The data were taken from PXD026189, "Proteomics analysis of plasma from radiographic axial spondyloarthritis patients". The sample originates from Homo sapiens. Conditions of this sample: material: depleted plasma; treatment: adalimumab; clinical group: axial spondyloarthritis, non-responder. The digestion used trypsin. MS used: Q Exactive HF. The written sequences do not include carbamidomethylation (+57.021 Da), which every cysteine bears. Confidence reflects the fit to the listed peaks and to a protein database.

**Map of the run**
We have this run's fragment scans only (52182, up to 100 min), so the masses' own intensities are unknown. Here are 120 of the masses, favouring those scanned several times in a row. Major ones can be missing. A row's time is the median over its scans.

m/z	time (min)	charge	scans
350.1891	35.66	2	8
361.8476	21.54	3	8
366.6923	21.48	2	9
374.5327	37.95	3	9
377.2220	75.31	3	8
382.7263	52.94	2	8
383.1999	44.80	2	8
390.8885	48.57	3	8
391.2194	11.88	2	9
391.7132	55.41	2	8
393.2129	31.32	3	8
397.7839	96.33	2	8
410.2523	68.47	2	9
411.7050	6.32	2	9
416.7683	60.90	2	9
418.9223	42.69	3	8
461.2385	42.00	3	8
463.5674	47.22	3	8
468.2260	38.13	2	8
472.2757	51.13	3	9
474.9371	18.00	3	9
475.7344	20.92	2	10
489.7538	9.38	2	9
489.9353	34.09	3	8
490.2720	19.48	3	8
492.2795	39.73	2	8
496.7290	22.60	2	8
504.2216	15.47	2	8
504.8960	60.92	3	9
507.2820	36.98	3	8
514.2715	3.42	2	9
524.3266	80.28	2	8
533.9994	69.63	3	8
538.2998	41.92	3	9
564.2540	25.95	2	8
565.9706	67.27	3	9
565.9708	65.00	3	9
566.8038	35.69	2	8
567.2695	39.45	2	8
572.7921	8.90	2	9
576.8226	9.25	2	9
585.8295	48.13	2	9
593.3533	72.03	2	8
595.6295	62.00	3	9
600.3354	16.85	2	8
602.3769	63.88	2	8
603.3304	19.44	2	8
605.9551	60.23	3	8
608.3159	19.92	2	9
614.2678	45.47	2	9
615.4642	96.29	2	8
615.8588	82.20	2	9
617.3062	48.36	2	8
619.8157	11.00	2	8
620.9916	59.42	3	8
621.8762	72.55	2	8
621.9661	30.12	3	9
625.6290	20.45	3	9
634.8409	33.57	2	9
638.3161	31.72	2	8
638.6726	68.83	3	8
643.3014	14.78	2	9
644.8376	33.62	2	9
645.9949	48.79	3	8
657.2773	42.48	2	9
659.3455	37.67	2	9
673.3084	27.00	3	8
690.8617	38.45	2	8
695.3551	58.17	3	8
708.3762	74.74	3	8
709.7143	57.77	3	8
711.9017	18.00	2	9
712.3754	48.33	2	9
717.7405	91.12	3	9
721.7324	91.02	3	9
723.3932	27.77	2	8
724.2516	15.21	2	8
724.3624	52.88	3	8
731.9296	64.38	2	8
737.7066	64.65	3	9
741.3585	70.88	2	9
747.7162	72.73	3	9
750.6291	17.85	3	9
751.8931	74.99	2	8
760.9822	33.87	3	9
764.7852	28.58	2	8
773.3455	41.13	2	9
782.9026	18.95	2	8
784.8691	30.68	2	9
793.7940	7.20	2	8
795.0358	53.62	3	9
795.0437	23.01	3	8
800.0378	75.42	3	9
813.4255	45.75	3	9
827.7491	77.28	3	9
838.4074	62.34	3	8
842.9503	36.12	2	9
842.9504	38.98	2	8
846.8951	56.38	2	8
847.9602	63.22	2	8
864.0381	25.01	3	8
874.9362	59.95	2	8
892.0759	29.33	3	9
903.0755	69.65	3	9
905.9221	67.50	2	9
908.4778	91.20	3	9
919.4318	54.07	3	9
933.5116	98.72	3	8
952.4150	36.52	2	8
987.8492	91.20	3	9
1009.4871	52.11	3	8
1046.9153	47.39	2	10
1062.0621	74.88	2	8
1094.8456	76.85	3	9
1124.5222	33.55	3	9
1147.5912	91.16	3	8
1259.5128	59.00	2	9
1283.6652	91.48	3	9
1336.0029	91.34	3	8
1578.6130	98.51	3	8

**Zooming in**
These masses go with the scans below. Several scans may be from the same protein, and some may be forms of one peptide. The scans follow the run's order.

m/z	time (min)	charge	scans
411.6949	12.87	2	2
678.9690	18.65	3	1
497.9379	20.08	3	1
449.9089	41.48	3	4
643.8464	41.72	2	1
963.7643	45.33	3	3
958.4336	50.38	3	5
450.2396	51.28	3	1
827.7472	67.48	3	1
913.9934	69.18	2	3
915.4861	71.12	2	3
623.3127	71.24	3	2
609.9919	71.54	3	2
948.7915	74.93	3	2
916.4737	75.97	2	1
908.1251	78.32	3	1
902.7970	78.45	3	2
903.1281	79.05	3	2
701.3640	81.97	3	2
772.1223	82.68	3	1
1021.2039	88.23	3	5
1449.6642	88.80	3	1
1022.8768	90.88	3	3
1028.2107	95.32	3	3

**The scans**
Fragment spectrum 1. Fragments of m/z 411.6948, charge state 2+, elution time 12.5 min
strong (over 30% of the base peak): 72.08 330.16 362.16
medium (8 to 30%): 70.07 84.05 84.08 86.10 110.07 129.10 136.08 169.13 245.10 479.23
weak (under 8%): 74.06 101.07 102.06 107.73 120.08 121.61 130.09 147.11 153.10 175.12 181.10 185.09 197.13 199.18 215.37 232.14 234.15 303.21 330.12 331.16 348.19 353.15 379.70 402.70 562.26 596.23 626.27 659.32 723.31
Rank 1: VPM(+15.99)MNSK
Confidence: highly likely
Fragment annotation: 147.11: y1, 234.15: y2, 348.19: y3, 479.23: y4, 626.27: y5, 723.31: y6, 362.16: y6++, 197.13: b2, 129.10: y1-H2O, 130.09: y1-NH3, 331.16: y3-NH3, 562.26: y5-CH4SO, 659.32: y6-CH4SO, 330.16: y6-CH4SO++, 353.15: y6-H2O++, 169.13: a2, 379.70: p-CH4SO++, 402.70: p-H2O++, 245.10: internal PM(+15.99), 70.07: immonium P, 72.08: immonium V, 84.08: immonium K-NH3

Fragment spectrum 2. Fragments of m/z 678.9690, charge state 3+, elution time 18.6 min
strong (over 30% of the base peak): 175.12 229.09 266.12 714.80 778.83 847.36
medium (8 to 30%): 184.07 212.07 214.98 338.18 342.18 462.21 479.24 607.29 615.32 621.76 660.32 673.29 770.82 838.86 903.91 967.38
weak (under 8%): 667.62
Rank 1: NNIHQWCGSNSNRYER
Confidence: highly likely
Fragment annotation: 175.12: y1, 621.76: y10++, 714.80: y11++, 778.83: y12++, 847.36: y13++, 903.91: y14++, 229.09: b2, 342.18: b3, 479.24: b4, 607.29: b5, 838.86: y13-NH3++, 212.07: b2-NH3, 462.21: b4-NH3, 673.29: p-NH3+++, 266.12: internal HQ

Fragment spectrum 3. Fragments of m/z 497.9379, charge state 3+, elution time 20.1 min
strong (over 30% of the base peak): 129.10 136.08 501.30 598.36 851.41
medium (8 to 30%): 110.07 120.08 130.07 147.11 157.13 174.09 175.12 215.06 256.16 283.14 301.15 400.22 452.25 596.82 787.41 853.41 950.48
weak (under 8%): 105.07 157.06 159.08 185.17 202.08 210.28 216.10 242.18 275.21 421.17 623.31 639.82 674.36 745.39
Rank 1: NSVIKVPMM(+15.99)NSKK
Confidence: more likely than not
Runners-up: NSVIKVPM(+15.99)MNSKK [less likely]
Fragment annotation for the leading candidate: 147.11: y1, 275.21: y2, 851.41: y7, 950.48: y8, 202.08: b2, 301.15: b3, 129.10: y1-H2O, 787.41: y7-CH4SO, 283.14: b3-H2O, 174.09: a2

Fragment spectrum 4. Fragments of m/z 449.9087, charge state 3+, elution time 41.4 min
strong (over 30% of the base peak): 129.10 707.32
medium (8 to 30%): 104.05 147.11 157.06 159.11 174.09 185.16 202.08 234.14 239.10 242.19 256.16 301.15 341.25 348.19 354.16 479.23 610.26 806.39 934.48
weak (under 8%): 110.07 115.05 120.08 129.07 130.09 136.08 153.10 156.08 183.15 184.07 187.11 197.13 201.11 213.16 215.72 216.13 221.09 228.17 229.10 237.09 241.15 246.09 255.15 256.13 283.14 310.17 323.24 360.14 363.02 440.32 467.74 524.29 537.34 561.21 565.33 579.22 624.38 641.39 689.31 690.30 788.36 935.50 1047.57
Compared with scan 1, the neutral mass is about 525.33 Da heavier. Recurring here: scan 1's y1, y2, y3 and y4.
Rank 1: NSVIKVPMMNSK
Confidence: almost certain
Fragment annotation: 147.11: y1, 234.14: y2, 348.19: y3, 479.23: y4, 610.26: y5, 707.32: y6, 354.16: y6++, 806.39: y7, 934.48: y8, 467.74: y8++, 1047.57: y9, 524.29: y9++, 202.08: b2, 301.15: b3, 129.10: y1-H2O, 130.09: y1-NH3, 216.13: y2-H2O, 689.31: y6-H2O, 690.30: y6-NH3, 184.07: b2-H2O, 283.14: b3-H2O, 624.38: b6-NH3, 174.09: a2, 159.11: internal SV-CO, 185.16: internal VI-CO, 187.11: internal SV, 197.13: internal VP, 201.11: internal PM-CO, 213.16: internal VI, 228.17: internal KV, 229.10: internal PM, 242.19: internal IK, 246.09: internal MN, 341.25: internal VIK, 360.14: internal PMM, 440.32: internal VIKV, 561.21: internal PMMNS, 104.05: immonium M

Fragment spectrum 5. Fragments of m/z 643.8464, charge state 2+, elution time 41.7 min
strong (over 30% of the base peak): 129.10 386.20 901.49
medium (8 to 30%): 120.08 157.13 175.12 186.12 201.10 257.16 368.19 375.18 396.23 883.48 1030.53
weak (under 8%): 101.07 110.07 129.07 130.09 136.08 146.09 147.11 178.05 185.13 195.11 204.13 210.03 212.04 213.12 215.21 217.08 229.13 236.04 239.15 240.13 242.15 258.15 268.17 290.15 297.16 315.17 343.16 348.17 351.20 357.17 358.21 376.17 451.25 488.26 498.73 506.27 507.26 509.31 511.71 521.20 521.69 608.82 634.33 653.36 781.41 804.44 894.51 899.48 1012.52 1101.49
Rank 1: AGKEPGLQIW(+31.99)R
Confidence: highly likely
Fragment annotation: 175.12: y1, 506.27: y3, 634.33: y4, 804.44: y6, 901.49: y7, 451.25: y7++, 1030.53: y8, 129.07: b2, 257.16: b3, 386.20: b4, 653.36: b7, 781.41: b8, 894.51: b9, 375.18: y2-H2O, 488.26: y3-H2O, 1012.52: y8-H2O, 507.26: y8-NH3++, 239.15: b3-H2O, 240.13: b3-NH3, 368.19: b4-H2O, 101.07: a2, 358.21: a4, 186.12: internal GK, 242.15: internal LQ, 258.15: internal KE, 268.17: internal PGL, 396.23: internal PGLQ, 509.31: internal PGLQI

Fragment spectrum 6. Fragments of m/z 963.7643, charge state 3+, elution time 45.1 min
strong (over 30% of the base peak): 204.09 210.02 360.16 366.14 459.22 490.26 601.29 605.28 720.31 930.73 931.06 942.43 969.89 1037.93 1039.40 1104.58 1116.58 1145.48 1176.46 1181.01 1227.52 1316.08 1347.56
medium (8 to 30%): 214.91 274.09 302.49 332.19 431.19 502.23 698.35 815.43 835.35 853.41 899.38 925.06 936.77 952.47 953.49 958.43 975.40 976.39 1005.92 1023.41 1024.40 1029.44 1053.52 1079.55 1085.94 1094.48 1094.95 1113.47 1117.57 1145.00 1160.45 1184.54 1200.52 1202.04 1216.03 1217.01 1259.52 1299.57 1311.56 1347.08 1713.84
Rank 1: VPFDAATLHTSTAMAAQHGM(+15.99)DDDGTGQK
Confidence: highly likely
Runners-up: VPFDAATLHTSTAM(+15.99)AAQHGMDDDGTGQK [less likely]
Fragment annotation for the leading candidate: 332.19: y3, 490.26: y5, 605.28: y6, 720.31: y7, 835.35: y8, 1039.40: y10, 1176.46: y11, 1037.93: y20++, 1094.48: y21++, 1145.00: y22++, 1216.03: y24++, 1347.08: y26++, 459.22: b4, 601.29: b6, 815.43: b8, 952.47: b9, 1053.52: b10, 1713.84: b17, 1200.52: b23++, 975.40: y10-CH4SO, 1311.56: y13-CH4SO, 1085.94: y21-NH3++, 942.43: p-CH4SO+++, 360.16: internal PFD, 431.19: internal PFDA, 502.23: internal PFDAA

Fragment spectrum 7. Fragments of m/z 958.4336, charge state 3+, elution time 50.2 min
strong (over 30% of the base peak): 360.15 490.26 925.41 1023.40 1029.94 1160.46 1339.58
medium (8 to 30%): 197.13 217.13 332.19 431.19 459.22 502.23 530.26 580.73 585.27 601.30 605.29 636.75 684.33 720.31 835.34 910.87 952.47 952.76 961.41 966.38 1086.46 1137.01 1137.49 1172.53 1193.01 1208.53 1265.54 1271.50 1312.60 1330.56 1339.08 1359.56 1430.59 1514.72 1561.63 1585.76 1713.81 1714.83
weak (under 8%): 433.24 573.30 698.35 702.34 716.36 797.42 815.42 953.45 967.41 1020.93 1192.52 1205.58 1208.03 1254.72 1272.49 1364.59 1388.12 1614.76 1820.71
Against scan 6, this peptide measures about 15.99 Da lighter. Shared peaks include scan 6's b6, b8, b17, y3, y5, y6, y7 and y8. Shifted by that mass, divided by the ion's charge: that scan's b23++ to 1192.52, y10 to 1023.40, y11 to 1160.46, y20++ to 1029.94, y21++ to 1086.46.
Rank 1: VPFDAATLHTSTAMAAQHGMDDDGTGQK
Confidence: almost certain
Fragment annotation: 332.19: y3, 433.24: y4, 490.26: y5, 605.29: y6, 720.31: y7, 835.34: y8, 966.38: y9, 1023.40: y10, 1160.46: y11, 580.73: y11++, 1359.56: y13, 1430.59: y14, 1561.63: y15, 910.87: y18++, 961.41: y19++, 1029.94: y20++, 1086.46: y21++, 1137.01: y22++, 1172.53: y23++, 1208.03: y24++, 1265.54: y25++, 1339.08: y26++, 925.41: y27+++, 197.13: b2, 459.22: b4, 530.26: b5, 601.30: b6, 702.34: b7, 815.42: b8, 1514.72: b15, 1585.76: b16, 1713.81: b17, 1192.52: b23++, 1271.50: y12-NH3, 1020.93: y20-H2O++, 1330.56: y26-NH3++, 684.33: b7-H2O, 797.42: b8-H2O, 573.30: a6, 952.76: p-NH3+++, 360.15: internal PFD, 431.19: internal PFDA, 502.23: internal PFDAA, 1193.01: b23++ 13C, 1208.53: y24++ 13C, 1339.58: y26++ 13C, 1714.83: b17 13C

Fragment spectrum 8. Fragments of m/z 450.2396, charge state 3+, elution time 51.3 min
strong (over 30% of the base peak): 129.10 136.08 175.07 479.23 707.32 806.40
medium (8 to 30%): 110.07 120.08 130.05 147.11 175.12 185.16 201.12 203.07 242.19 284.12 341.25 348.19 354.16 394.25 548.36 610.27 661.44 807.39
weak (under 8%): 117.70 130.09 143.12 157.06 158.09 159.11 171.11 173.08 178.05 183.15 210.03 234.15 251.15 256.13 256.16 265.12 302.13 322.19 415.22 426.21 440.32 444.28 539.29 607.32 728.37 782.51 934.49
Relative to scan 4, the neutral mass is about 0.99 Da heavier. Recurring here: that scan's y2, y3, y4, y5, y6, y6++, y7 and y8. Shifted by that mass: scan 4's b3 to 302.13.
Rank 1: N(+0.98)SVIKVPMMNSK
Confidence: almost certain
Fragment annotation: 147.11: y1, 234.15: y2, 348.19: y3, 479.23: y4, 610.27: y5, 707.32: y6, 354.16: y6++, 806.40: y7, 934.49: y8, 203.07: b2, 302.13: b3, 415.22: b4, 129.10: y1-H2O, 130.09: y1-NH3, 284.12: b3-H2O, 175.07: a2, 242.19: internal IK, 341.25: internal VIK, 440.32: internal VIKV

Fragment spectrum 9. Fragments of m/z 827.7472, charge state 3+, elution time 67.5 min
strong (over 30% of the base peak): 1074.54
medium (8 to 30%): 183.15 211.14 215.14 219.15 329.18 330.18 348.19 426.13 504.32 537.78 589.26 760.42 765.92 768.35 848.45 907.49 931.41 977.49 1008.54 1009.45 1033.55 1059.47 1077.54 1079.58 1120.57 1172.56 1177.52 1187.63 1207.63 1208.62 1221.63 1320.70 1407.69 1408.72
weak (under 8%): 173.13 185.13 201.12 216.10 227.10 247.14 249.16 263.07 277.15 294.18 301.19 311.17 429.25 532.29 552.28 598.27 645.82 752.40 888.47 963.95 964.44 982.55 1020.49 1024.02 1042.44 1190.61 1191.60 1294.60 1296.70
Rank 1: M(+15.99)DYPKQTQ(+0.98)VSVLPEGGETPLFK
Confidence: about even
Runners-up: M(+15.99)DYPKQ(+0.98)TQVSVLPEGGETPLFK [about even]
Fragment annotation for the leading candidate: 294.18: y2, 504.32: y4, 848.45: y8, 977.49: y9, 1074.54: y10, 537.78: y10++, 1187.63: y11, 263.07: b2, 426.13: b3, 598.27: b10++, 1294.60: b11, 1407.69: b12, 277.15: y2-NH3, 1177.52: b10-H2O, 589.26: b10-H2O++

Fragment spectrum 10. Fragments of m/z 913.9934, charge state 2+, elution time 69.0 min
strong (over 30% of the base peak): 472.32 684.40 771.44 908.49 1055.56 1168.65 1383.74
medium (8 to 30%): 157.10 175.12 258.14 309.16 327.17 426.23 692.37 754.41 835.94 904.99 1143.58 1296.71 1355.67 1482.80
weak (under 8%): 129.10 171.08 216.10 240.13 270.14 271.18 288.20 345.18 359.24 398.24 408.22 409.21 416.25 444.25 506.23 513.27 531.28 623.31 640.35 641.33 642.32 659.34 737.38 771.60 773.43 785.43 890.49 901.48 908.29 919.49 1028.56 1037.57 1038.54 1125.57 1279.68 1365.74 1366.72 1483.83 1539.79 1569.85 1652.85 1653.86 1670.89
Rank 1: GVTSVSQIFHSPDLAIR
Confidence: almost certain
Fragment annotation: 175.12: y1, 288.20: y2, 359.24: y3, 472.32: y4, 684.40: y6, 771.44: y7, 908.49: y8, 1055.56: y9, 1168.65: y10, 1296.71: y11, 1383.74: y12, 692.37: y12++, 1482.80: y13, 1569.85: y14, 785.43: y14++, 1670.89: y15, 835.94: y15++, 157.10: b2, 258.14: b3, 345.18: b4, 444.25: b5, 531.28: b6, 659.34: b7, 919.49: b9, 1143.58: b11, 1355.67: b13, 1539.79: b15, 1652.85: b16, 271.18: y2-NH3, 890.49: y8-H2O, 1279.68: y11-NH3, 640.35: y11-NH3++, 1365.74: y12-H2O, 1366.72: y12-NH3, 1653.86: y15-NH3, 240.13: b3-H2O, 327.17: b4-H2O, 426.23: b5-H2O, 513.27: b6-H2O, 641.33: b7-H2O, 754.41: b8-H2O, 901.48: b9-H2O, 1038.54: b10-H2O, 1125.57: b11-H2O, 129.10: a2, 416.25: a5, 904.99: p-H2O++, 216.10: internal SQ

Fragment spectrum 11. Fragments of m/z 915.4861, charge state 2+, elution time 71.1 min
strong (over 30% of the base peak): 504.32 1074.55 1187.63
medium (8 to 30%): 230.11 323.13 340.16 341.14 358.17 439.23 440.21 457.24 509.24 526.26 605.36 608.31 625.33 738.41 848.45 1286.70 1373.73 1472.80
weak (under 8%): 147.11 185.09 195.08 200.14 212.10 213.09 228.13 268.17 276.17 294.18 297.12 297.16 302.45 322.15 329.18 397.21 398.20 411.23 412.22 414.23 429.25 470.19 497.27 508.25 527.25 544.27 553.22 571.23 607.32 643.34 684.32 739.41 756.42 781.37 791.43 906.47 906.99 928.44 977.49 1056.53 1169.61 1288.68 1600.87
Rank 1: QTQVSVLPEGGETPLFK
Confidence: almost certain
Fragment annotation: 147.11: y1, 294.18: y2, 504.32: y4, 605.36: y5, 791.43: y7, 848.45: y8, 977.49: y9, 1074.55: y10, 1187.63: y11, 1286.70: y12, 1373.73: y13, 1472.80: y14, 1600.87: y15, 230.11: b2, 358.17: b3, 457.24: b4, 544.27: b5, 643.34: b6, 756.42: b7, 276.17: y2-H2O, 1056.53: y10-H2O, 1169.61: y11-H2O, 212.10: b2-H2O, 213.09: b2-NH3, 340.16: b3-H2O, 341.14: b3-NH3, 439.23: b4-H2O, 440.21: b4-NH3, 526.26: b5-H2O, 527.25: b5-NH3, 625.33: b6-H2O, 738.41: b7-H2O, 429.25: a4, 906.47: p-H2O++, 200.14: internal QV-CO, 228.13: internal QV, 329.18: internal TQV, 397.21: internal LPEG, 414.23: internal QVSV, 470.19: internal PEGGE, 571.23: internal PEGGET

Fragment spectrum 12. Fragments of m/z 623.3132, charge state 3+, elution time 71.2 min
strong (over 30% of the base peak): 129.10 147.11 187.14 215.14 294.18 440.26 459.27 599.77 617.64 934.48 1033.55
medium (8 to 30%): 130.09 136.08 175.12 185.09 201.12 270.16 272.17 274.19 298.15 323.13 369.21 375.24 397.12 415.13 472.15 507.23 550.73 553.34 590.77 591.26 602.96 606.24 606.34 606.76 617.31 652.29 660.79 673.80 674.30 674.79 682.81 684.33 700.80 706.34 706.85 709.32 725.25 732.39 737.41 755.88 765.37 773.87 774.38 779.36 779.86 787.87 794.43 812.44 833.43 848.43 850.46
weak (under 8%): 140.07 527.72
Rank 1: no confident match

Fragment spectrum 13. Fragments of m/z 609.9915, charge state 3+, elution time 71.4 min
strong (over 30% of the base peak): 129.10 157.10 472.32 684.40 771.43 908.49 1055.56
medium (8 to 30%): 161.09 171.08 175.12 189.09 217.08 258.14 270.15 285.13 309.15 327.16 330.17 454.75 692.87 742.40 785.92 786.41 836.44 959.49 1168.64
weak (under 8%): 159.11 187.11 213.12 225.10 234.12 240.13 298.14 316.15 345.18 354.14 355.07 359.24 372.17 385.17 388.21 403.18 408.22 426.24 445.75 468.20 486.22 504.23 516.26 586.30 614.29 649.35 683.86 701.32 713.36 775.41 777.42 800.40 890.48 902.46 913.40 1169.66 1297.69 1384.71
Compared with scan 10, this peptide measures about 0.98 Da heavier. The peaks in common include that scan's y1, y3, y4, y6, y7, y8, y9 and y10. Moved by the same mass, divided by the ion's charge: that scan's y11 to 1297.69, y12 to 1384.71, y12++ to 692.87, y14++ to 785.92, y15++ to 836.44.
Rank 1: GVTSVSQ(+0.98)IFHSPDLAIR
Confidence: almost certain
Fragment annotation: 175.12: y1, 359.24: y3, 472.32: y4, 684.40: y6, 771.43: y7, 908.49: y8, 454.75: y8++, 1055.56: y9, 1168.64: y10, 1297.69: y11, 649.35: y11++, 1384.71: y12, 692.87: y12++, 742.40: y13++, 785.92: y14++, 836.44: y15++, 157.10: b2, 258.14: b3, 345.18: b4, 890.48: y8-H2O, 445.75: y8-H2O++, 683.86: y12-H2O++, 240.13: b3-H2O, 327.16: b4-H2O, 426.24: b5-H2O, 902.46: b9-H2O, 129.10: a2, 159.11: internal SV-CO, 161.09: internal TS-CO, 171.08: internal TS-H2O, 187.11: internal SV, 189.09: internal TS, 217.08: internal SQ(+0.98), 225.10: internal HS, 285.13: internal FH, 298.14: internal VSQ(+0.98)-H2O, 316.15: internal VSQ(+0.98), 330.17: internal SQ(+0.98)I, 372.17: internal FHS, 403.18: internal SVSQ(+0.98), 786.41: y14++ 13C

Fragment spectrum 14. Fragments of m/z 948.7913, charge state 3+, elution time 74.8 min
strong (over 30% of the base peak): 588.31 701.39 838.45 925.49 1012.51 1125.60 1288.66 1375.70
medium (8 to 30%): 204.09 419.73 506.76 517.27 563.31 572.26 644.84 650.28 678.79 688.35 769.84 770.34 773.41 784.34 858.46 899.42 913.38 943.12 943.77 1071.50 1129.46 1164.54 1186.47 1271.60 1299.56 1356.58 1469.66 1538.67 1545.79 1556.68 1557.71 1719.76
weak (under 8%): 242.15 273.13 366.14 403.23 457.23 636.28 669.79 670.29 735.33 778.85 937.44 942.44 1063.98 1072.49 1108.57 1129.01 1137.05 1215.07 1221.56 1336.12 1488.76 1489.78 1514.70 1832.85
Rank 1: NWRDPDQ(+0.98)TDGLGLSYLSSHIANVER
Confidence: almost certain
Fragment annotation: 403.23: y3, 517.27: y4, 588.31: y5, 701.39: y6, 838.45: y7, 419.73: y7++, 925.49: y8, 1012.51: y9, 506.76: y9++, 1125.60: y10, 563.31: y10++, 1288.66: y11, 644.84: y11++, 1375.70: y12, 688.35: y12++, 1488.76: y13, 1545.79: y14, 773.41: y14++, 858.46: y16++, 1137.05: y21++, 457.23: b3, 572.26: b4, 784.34: b6, 913.38: b7, 1129.46: b9, 1186.47: b10, 1299.56: b11, 650.28: b11++, 1356.58: b12, 678.79: b12++, 1469.66: b13, 735.33: b13++, 1556.68: b14, 778.85: b14++, 1719.76: b15, 1832.85: b16, 1072.49: b19++, 1129.01: b20++, 1164.54: b21++, 1221.56: b22++, 1108.57: y10-NH3, 669.79: b12-H2O++, 670.29: b12-NH3++, 1538.67: b14-H2O, 769.84: b14-H2O++, 770.34: b14-NH3++, 1063.98: b19-NH3++, 273.13: a2, 943.12: p-NH3+++

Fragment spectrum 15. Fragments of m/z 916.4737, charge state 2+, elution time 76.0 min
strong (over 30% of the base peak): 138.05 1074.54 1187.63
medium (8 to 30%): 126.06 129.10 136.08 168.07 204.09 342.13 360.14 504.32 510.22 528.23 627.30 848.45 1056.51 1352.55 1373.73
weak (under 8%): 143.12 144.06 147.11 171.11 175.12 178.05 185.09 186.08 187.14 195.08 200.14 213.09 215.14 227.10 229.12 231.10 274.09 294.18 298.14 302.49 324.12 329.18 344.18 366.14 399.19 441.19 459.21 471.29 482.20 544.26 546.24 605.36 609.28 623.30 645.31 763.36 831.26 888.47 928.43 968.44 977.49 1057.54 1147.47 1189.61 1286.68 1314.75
Against scan 11, the neutral mass is about 1.98 Da heavier. Shared peaks include that scan's y4, y5, y8, y9, y10, y11, y12 and y13. Moved by the same mass: scan 11's b3 to 360.14, b4 to 459.21, b5 to 546.24, b6 to 645.31.
Rank 1: Q(+0.98)TQ(+0.98)VSVLPEGGETPLFK
Confidence: almost certain
Fragment annotation: 147.11: y1, 294.18: y2, 504.32: y4, 605.36: y5, 848.45: y8, 977.49: y9, 1074.54: y10, 1187.63: y11, 1286.68: y12, 1373.73: y13, 231.10: b2, 360.14: b3, 459.21: b4, 546.24: b5, 645.31: b6, 129.10: y1-H2O, 213.09: b2-H2O, 342.13: b3-H2O, 441.19: b4-H2O, 528.23: b5-H2O, 627.30: b6-H2O, 227.10: internal PE, 229.12: internal Q(+0.98)V

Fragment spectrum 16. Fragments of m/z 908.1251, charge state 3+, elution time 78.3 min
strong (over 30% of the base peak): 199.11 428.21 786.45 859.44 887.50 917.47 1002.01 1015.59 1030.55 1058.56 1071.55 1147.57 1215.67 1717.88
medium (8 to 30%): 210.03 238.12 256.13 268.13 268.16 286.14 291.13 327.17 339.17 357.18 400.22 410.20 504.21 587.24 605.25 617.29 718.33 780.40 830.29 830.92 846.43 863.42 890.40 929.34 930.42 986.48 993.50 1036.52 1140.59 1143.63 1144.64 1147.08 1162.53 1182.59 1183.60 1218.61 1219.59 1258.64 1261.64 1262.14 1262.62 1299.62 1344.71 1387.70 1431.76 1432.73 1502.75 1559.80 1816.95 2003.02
Rank 1: none found

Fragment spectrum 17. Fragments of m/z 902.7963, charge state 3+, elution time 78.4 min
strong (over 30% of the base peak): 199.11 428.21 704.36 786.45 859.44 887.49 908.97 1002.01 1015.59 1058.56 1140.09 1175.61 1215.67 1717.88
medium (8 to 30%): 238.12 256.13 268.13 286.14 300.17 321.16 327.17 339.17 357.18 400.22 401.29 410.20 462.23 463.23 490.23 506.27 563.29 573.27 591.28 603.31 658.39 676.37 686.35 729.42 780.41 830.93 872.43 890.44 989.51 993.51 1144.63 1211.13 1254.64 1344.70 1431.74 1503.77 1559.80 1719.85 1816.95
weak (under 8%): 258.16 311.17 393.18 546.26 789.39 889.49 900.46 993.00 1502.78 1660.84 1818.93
Rank 1: TPSAAYLWVGTGASEAEKTGAQELLR
Confidence: almost certain
Fragment annotation: 401.29: y3, 658.39: y5, 729.42: y6, 786.45: y7, 887.49: y8, 1015.59: y9, 1144.63: y10, 1215.67: y11, 1344.70: y12, 1431.74: y13, 1502.78: y14, 1559.80: y15, 780.41: y15++, 1660.84: y16, 830.93: y16++, 1717.88: y17, 859.44: y17++, 1816.95: y18, 908.97: y18++, 1002.01: y19++, 1058.56: y20++, 1140.09: y21++, 1175.61: y22++, 1211.13: y23++, 1254.64: y24++, 199.11: b2, 286.14: b3, 357.18: b4, 428.21: b5, 591.28: b6, 704.36: b7, 890.44: b8, 989.51: b9, 900.46: y18-NH3++, 993.00: y19-H2O++, 993.51: y19-NH3++, 268.13: b3-H2O, 339.17: b4-H2O, 410.20: b5-H2O, 573.27: b6-H2O, 686.35: b7-H2O, 872.43: b8-H2O, 400.22: a5, 563.29: a6, 676.37: a7, 238.12: internal PSA-H2O, 256.13: internal PSA, 300.17: internal LW, 327.17: internal PSAA, 393.18: internal SAAY, 463.23: internal YLW, 490.23: internal PSAAY, 603.31: internal PSAAYL, 1503.77: y14 13C

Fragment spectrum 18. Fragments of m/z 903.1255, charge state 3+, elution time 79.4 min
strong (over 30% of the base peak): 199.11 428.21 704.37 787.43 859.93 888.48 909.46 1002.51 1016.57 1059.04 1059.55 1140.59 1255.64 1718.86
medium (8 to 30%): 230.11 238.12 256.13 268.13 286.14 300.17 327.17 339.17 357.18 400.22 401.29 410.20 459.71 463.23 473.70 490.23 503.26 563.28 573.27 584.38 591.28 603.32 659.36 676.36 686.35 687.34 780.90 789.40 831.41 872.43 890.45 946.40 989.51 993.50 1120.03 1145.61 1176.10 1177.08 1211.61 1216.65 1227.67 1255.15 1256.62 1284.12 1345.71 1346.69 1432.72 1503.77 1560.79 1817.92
Compared with scan 17, this peptide measures about 0.99 Da heavier. Shared peaks include that scan's b3, b4, b5, b6, b7, b8, b9 and y3. Moved by the same mass: scan 17's y5 to 659.36, y7 to 787.43, y8 to 888.48, y9 to 1016.57, y10 to 1145.61.
Rank 1: TPSAAYLWVGTGASEAEKTGAQ(+0.98)ELLR
Confidence: highly likely
Fragment annotation: 401.29: y3, 659.36: y5, 787.43: y7, 888.48: y8, 1016.57: y9, 1145.61: y10, 1216.65: y11, 1345.71: y12, 1432.72: y13, 1503.77: y14, 1560.79: y15, 780.90: y15++, 831.41: y16++, 1718.86: y17, 859.93: y17++, 1817.92: y18, 909.46: y18++, 1002.51: y19++, 1059.04: y20++, 1140.59: y21++, 1176.10: y22++, 1211.61: y23++, 199.11: b2, 286.14: b3, 357.18: b4, 428.21: b5, 591.28: b6, 704.37: b7, 890.45: b8, 989.51: b9, 993.50: y19-H2O++, 268.13: b3-H2O, 339.17: b4-H2O, 410.20: b5-H2O, 573.27: b6-H2O, 686.35: b7-H2O, 872.43: b8-H2O, 400.22: a5, 563.28: a6, 230.11: internal SAA, 238.12: internal PSA-H2O, 256.13: internal PSA, 300.17: internal LW, 327.17: internal PSAA, 463.23: internal YLW, 490.23: internal PSAAY, 603.32: internal PSAAYL, 1059.55: y20++ 13C

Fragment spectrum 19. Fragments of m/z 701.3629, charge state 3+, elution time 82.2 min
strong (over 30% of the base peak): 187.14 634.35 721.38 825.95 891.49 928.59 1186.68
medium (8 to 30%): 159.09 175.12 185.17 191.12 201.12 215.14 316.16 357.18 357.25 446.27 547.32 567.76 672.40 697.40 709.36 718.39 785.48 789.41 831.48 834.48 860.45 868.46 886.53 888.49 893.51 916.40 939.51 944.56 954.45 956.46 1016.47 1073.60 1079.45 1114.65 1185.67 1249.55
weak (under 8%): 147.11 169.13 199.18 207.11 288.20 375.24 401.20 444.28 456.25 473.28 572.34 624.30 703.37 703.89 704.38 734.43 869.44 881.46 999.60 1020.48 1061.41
Rank 1: VLSNN(+0.98)SDANLELINTWVAK
Confidence: less likely
Runners-up: VLSNNSDAN(+0.98)LELINTWVAK [less likely]; VLSN(+0.98)NSDANLELINTWVAK [less likely]
Fragment annotation for the leading candidate: 147.11: y1, 718.39: y6, 831.48: y7, 944.56: y8, 1073.60: y9, 1186.68: y10, 916.40: b9, 201.12: y2-NH3, 185.17: a2, 159.09: immonium W

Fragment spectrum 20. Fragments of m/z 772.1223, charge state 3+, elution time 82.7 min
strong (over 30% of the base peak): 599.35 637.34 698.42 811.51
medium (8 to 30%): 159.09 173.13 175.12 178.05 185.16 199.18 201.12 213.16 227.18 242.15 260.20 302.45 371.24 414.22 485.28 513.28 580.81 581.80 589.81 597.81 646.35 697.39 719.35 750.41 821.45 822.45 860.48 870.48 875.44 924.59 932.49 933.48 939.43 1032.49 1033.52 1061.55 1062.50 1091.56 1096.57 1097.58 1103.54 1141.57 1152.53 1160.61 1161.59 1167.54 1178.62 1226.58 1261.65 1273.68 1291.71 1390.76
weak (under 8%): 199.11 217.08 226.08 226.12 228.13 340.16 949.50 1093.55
Rank 1: VGQLQLSHN(+0.98)LSLVILVPQNLK
Confidence: less likely
Runners-up: VGQLQ(+0.98)LSHNLSLVILVPQNLK [less likely]; VGQ(+0.98)LQLSHNLSLVILVPQNLK [less likely]
Fragment annotation for the leading candidate: 260.20: y2, 599.35: y5, 698.42: y6, 811.51: y7, 924.59: y8, 1091.56: b10, 1178.62: b11, 589.81: b11++, 1291.71: b12, 646.35: b12++, 1390.76: b13, 1160.61: b11-H2O, 1161.59: b11-NH3, 580.81: b11-H2O++, 1273.68: b12-H2O, 637.34: b12-H2O++, 173.13: internal LS-CO, 185.16: internal LV-CO, 199.18: internal IL-CO, 201.12: internal LS, 213.16: internal LV, 226.12: internal PQ, 227.18: internal IL, 228.13: internal NL, 242.15: internal QL, 340.16: internal PQN

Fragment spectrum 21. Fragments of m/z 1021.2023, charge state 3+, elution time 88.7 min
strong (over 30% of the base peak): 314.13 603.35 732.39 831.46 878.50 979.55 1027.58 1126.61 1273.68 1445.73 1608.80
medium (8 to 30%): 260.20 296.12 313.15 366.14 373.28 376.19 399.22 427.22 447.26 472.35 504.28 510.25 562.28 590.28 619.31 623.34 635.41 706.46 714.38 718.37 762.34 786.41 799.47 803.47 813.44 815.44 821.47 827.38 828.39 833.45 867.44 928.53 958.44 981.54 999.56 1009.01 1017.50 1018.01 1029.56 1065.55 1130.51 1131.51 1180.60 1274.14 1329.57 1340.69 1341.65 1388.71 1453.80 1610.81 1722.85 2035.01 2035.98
Rank 1: VEKFDLVPVPTN(+0.98)LYGDFFTGDAYVILK
Confidence: highly likely
Fragment annotation: 260.20: y2, 373.28: y3, 472.35: y4, 635.41: y5, 706.46: y6, 821.47: y7, 878.50: y8, 979.55: y9, 1126.61: y10, 1273.68: y11, 1388.71: y12, 1445.73: y13, 1608.80: y14, 2035.01: y18, 1018.01: y18++, 504.28: b4, 619.31: b5, 732.39: b6, 831.46: b7, 928.53: b8, 1027.58: b9, 1340.69: b12, 1453.80: b13, 803.47: y7-H2O, 1009.01: y18-H2O++, 714.38: b6-H2O, 813.44: b7-H2O, 296.12: internal PTN(+0.98)-H2O, 314.13: internal PTN(+0.98), 376.19: internal FDL, 427.22: internal PTN(+0.98)L, 447.26: internal AYVI, 510.25: internal PVPTN(+0.98), 590.28: internal PTN(+0.98)LY, 623.34: internal PVPTN(+0.98)L

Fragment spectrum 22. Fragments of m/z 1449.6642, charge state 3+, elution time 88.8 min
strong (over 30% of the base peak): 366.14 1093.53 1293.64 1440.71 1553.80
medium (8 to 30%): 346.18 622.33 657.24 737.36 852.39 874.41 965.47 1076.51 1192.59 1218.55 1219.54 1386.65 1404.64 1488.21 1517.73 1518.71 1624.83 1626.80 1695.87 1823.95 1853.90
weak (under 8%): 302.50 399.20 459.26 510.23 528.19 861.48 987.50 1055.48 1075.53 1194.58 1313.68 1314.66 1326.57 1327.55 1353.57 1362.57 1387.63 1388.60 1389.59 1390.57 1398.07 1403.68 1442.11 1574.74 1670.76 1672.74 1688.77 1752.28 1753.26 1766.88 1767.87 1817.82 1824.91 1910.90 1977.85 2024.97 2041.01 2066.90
Rank 1: NGNLQYDLHYWLGNECSQDESGAAAIFTVQLDDYLNGR
Confidence: almost certain
Fragment annotation: 346.18: y3, 459.26: y4, 622.33: y5, 737.36: y6, 852.39: y7, 965.47: y8, 1093.53: y9, 1192.59: y10, 1293.64: y11, 1440.71: y12, 1553.80: y13, 1624.83: y14, 1695.87: y15, 1823.95: y17, 399.20: b4, 1055.48: b9, 1218.55: b10, 1404.64: b11, 1517.73: b12, 1574.74: b13, 1688.77: b14, 1817.82: b15, 1977.85: b16, 1326.57: b23++, 1075.53: y9-H2O, 1076.51: y9-NH3, 510.23: b5-NH3, 1387.63: b11-NH3, 1670.76: b14-H2O, 1353.57: b24-NH3++, 1388.60: b25-H2O++

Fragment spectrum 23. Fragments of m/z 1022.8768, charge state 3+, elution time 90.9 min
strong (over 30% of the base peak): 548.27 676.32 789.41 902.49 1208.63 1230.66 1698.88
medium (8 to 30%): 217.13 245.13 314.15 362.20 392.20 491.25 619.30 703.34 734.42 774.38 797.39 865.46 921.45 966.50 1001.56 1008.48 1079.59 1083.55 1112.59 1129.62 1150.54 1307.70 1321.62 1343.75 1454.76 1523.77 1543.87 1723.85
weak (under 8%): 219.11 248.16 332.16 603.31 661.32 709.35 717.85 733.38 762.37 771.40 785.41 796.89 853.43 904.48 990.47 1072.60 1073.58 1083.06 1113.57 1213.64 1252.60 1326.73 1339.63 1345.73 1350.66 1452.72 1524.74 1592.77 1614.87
Rank 1: KVETNMAFSPFSIASLLTQVLLGAGENTK
Confidence: almost certain
Fragment annotation: 248.16: y2, 362.20: y3, 548.27: y5, 619.30: y6, 676.32: y7, 789.41: y8, 902.49: y9, 1001.56: y10, 1129.62: y11, 1230.66: y12, 1343.75: y13, 1543.87: y15, 1073.58: y21++, 703.34: b6, 774.38: b7, 921.45: b8, 1008.48: b9, 1252.60: b11, 1339.63: b12, 1452.72: b13, 1523.77: b14, 762.37: b14++, 1723.85: b16, 1083.06: b20++, 771.40: y8-H2O, 1112.59: y11-NH3, 1213.64: y12-NH3, 1326.73: y13-NH3, 990.47: b9-H2O, 1321.62: b12-H2O, 661.32: b12-H2O++, 717.85: b13-H2O++, 1592.77: b15-H2O, 796.89: b15-H2O++, 853.43: b16-H2O++, 217.13: internal PF-CO, 219.11: internal AF, 245.13: internal PF, 314.15: internal FSP-H2O, 332.16: internal FSP, 603.31: internal PFSIAS, 797.39: b15-H2O++ 13C

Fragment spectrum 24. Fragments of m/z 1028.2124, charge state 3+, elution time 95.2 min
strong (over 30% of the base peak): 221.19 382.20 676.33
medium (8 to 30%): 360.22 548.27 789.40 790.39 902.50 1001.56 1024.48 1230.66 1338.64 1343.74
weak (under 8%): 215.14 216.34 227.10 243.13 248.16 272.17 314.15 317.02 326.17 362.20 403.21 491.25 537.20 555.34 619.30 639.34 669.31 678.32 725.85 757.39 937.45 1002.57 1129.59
Relative to scan 23, this peptide measures about 16.01 Da heavier. The peaks in common include scan 23's y5, y6, y7, y8, y9, y10, y12 and y13. Moved by the same mass: that scan's b7 to 790.39, b8 to 937.45, b9 to 1024.48.
Rank 1: KVETNM(+15.99)AFSPFSIASLLTQVLLGAGENTK
Confidence: almost certain
Fragment annotation: 248.16: y2, 362.20: y3, 491.25: y4, 548.27: y5, 619.30: y6, 676.33: y7, 789.40: y8, 902.50: y9, 1001.56: y10, 1230.66: y12, 1343.74: y13, 790.39: b7, 937.45: b8, 1024.48: b9, 678.32: b12++, 669.31: b12-H2O++, 725.85: b13-H2O++, 215.14: internal LT

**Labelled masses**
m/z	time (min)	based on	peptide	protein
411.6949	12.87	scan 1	VPM(+15.99)MNSK	SERPING1
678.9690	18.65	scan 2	NNIHQWCGSNSNRYER	GSN
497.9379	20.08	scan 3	NSVIKVPMM(+15.99)NSKK (site uncertain)	SERPING1
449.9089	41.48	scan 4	NSVIKVPMMNSK	SERPING1
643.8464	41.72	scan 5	AGKEPGLQIW(+31.99)R	GSN
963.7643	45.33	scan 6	VPFDAATLHTSTAMAAQHGM(+15.99)DDDGTGQK (site uncertain)	GSN
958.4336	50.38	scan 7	VPFDAATLHTSTAMAAQHGMDDDGTGQK	GSN
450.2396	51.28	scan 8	N(+0.98)SVIKVPMMNSK	SERPING1
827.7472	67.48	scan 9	M(+15.99)DYPKQTQ(+0.98)VSVLPEGGETPLFK (site uncertain)	GSN
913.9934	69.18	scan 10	GVTSVSQIFHSPDLAIR	SERPING1
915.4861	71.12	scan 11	QTQVSVLPEGGETPLFK	GSN
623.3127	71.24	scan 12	no label	-
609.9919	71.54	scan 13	GVTSVSQ(+0.98)IFHSPDLAIR	SERPING1
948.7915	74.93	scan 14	NWRDPDQ(+0.98)TDGLGLSYLSSHIANVER	GSN
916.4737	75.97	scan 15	Q(+0.98)TQ(+0.98)VSVLPEGGETPLFK	GSN
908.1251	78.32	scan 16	no label	-
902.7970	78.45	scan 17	TPSAAYLWVGTGASEAEKTGAQELLR	GSN
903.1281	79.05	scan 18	TPSAAYLWVGTGASEAEKTGAQ(+0.98)ELLR	GSN
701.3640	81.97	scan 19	VLSNN(+0.98)SDANLELINTWVAK (site uncertain)	SERPING1
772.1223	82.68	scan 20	VGQLQLSHN(+0.98)LSLVILVPQNLK (site uncertain)	SERPING1
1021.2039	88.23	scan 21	VEKFDLVPVPTN(+0.98)LYGDFFTGDAYVILK	GSN
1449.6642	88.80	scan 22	NGNLQYDLHYWLGNECSQDESGAAAIFTVQLDDYLNGR	GSN
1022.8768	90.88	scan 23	KVETNMAFSPFSIASLLTQVLLGAGENTK	SERPING1
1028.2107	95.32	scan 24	KVETNM(+15.99)AFSPFSIASLLTQVLLGAGENTK	SERPING1

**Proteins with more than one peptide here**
- Scans 1, 3, 4, 8, 10, 13, 19, 20, 23 and 24: 7 peptides of Plasma protease C1 inhibitor (SERPING1, P05155). These scans cover residues 162-190, 217-233, 250-268, 317-329 and 344-364 of its 500 residues.
- Scans 2, 5, 6, 7, 9, 11, 14, 15, 17, 18, 21 and 22: 9 peptides of Gelsolin (GSN, P06396). These scans cover residues 62-99, 105-142, 222-237, 369-390, 395-447 and 598-623 of its 782 residues.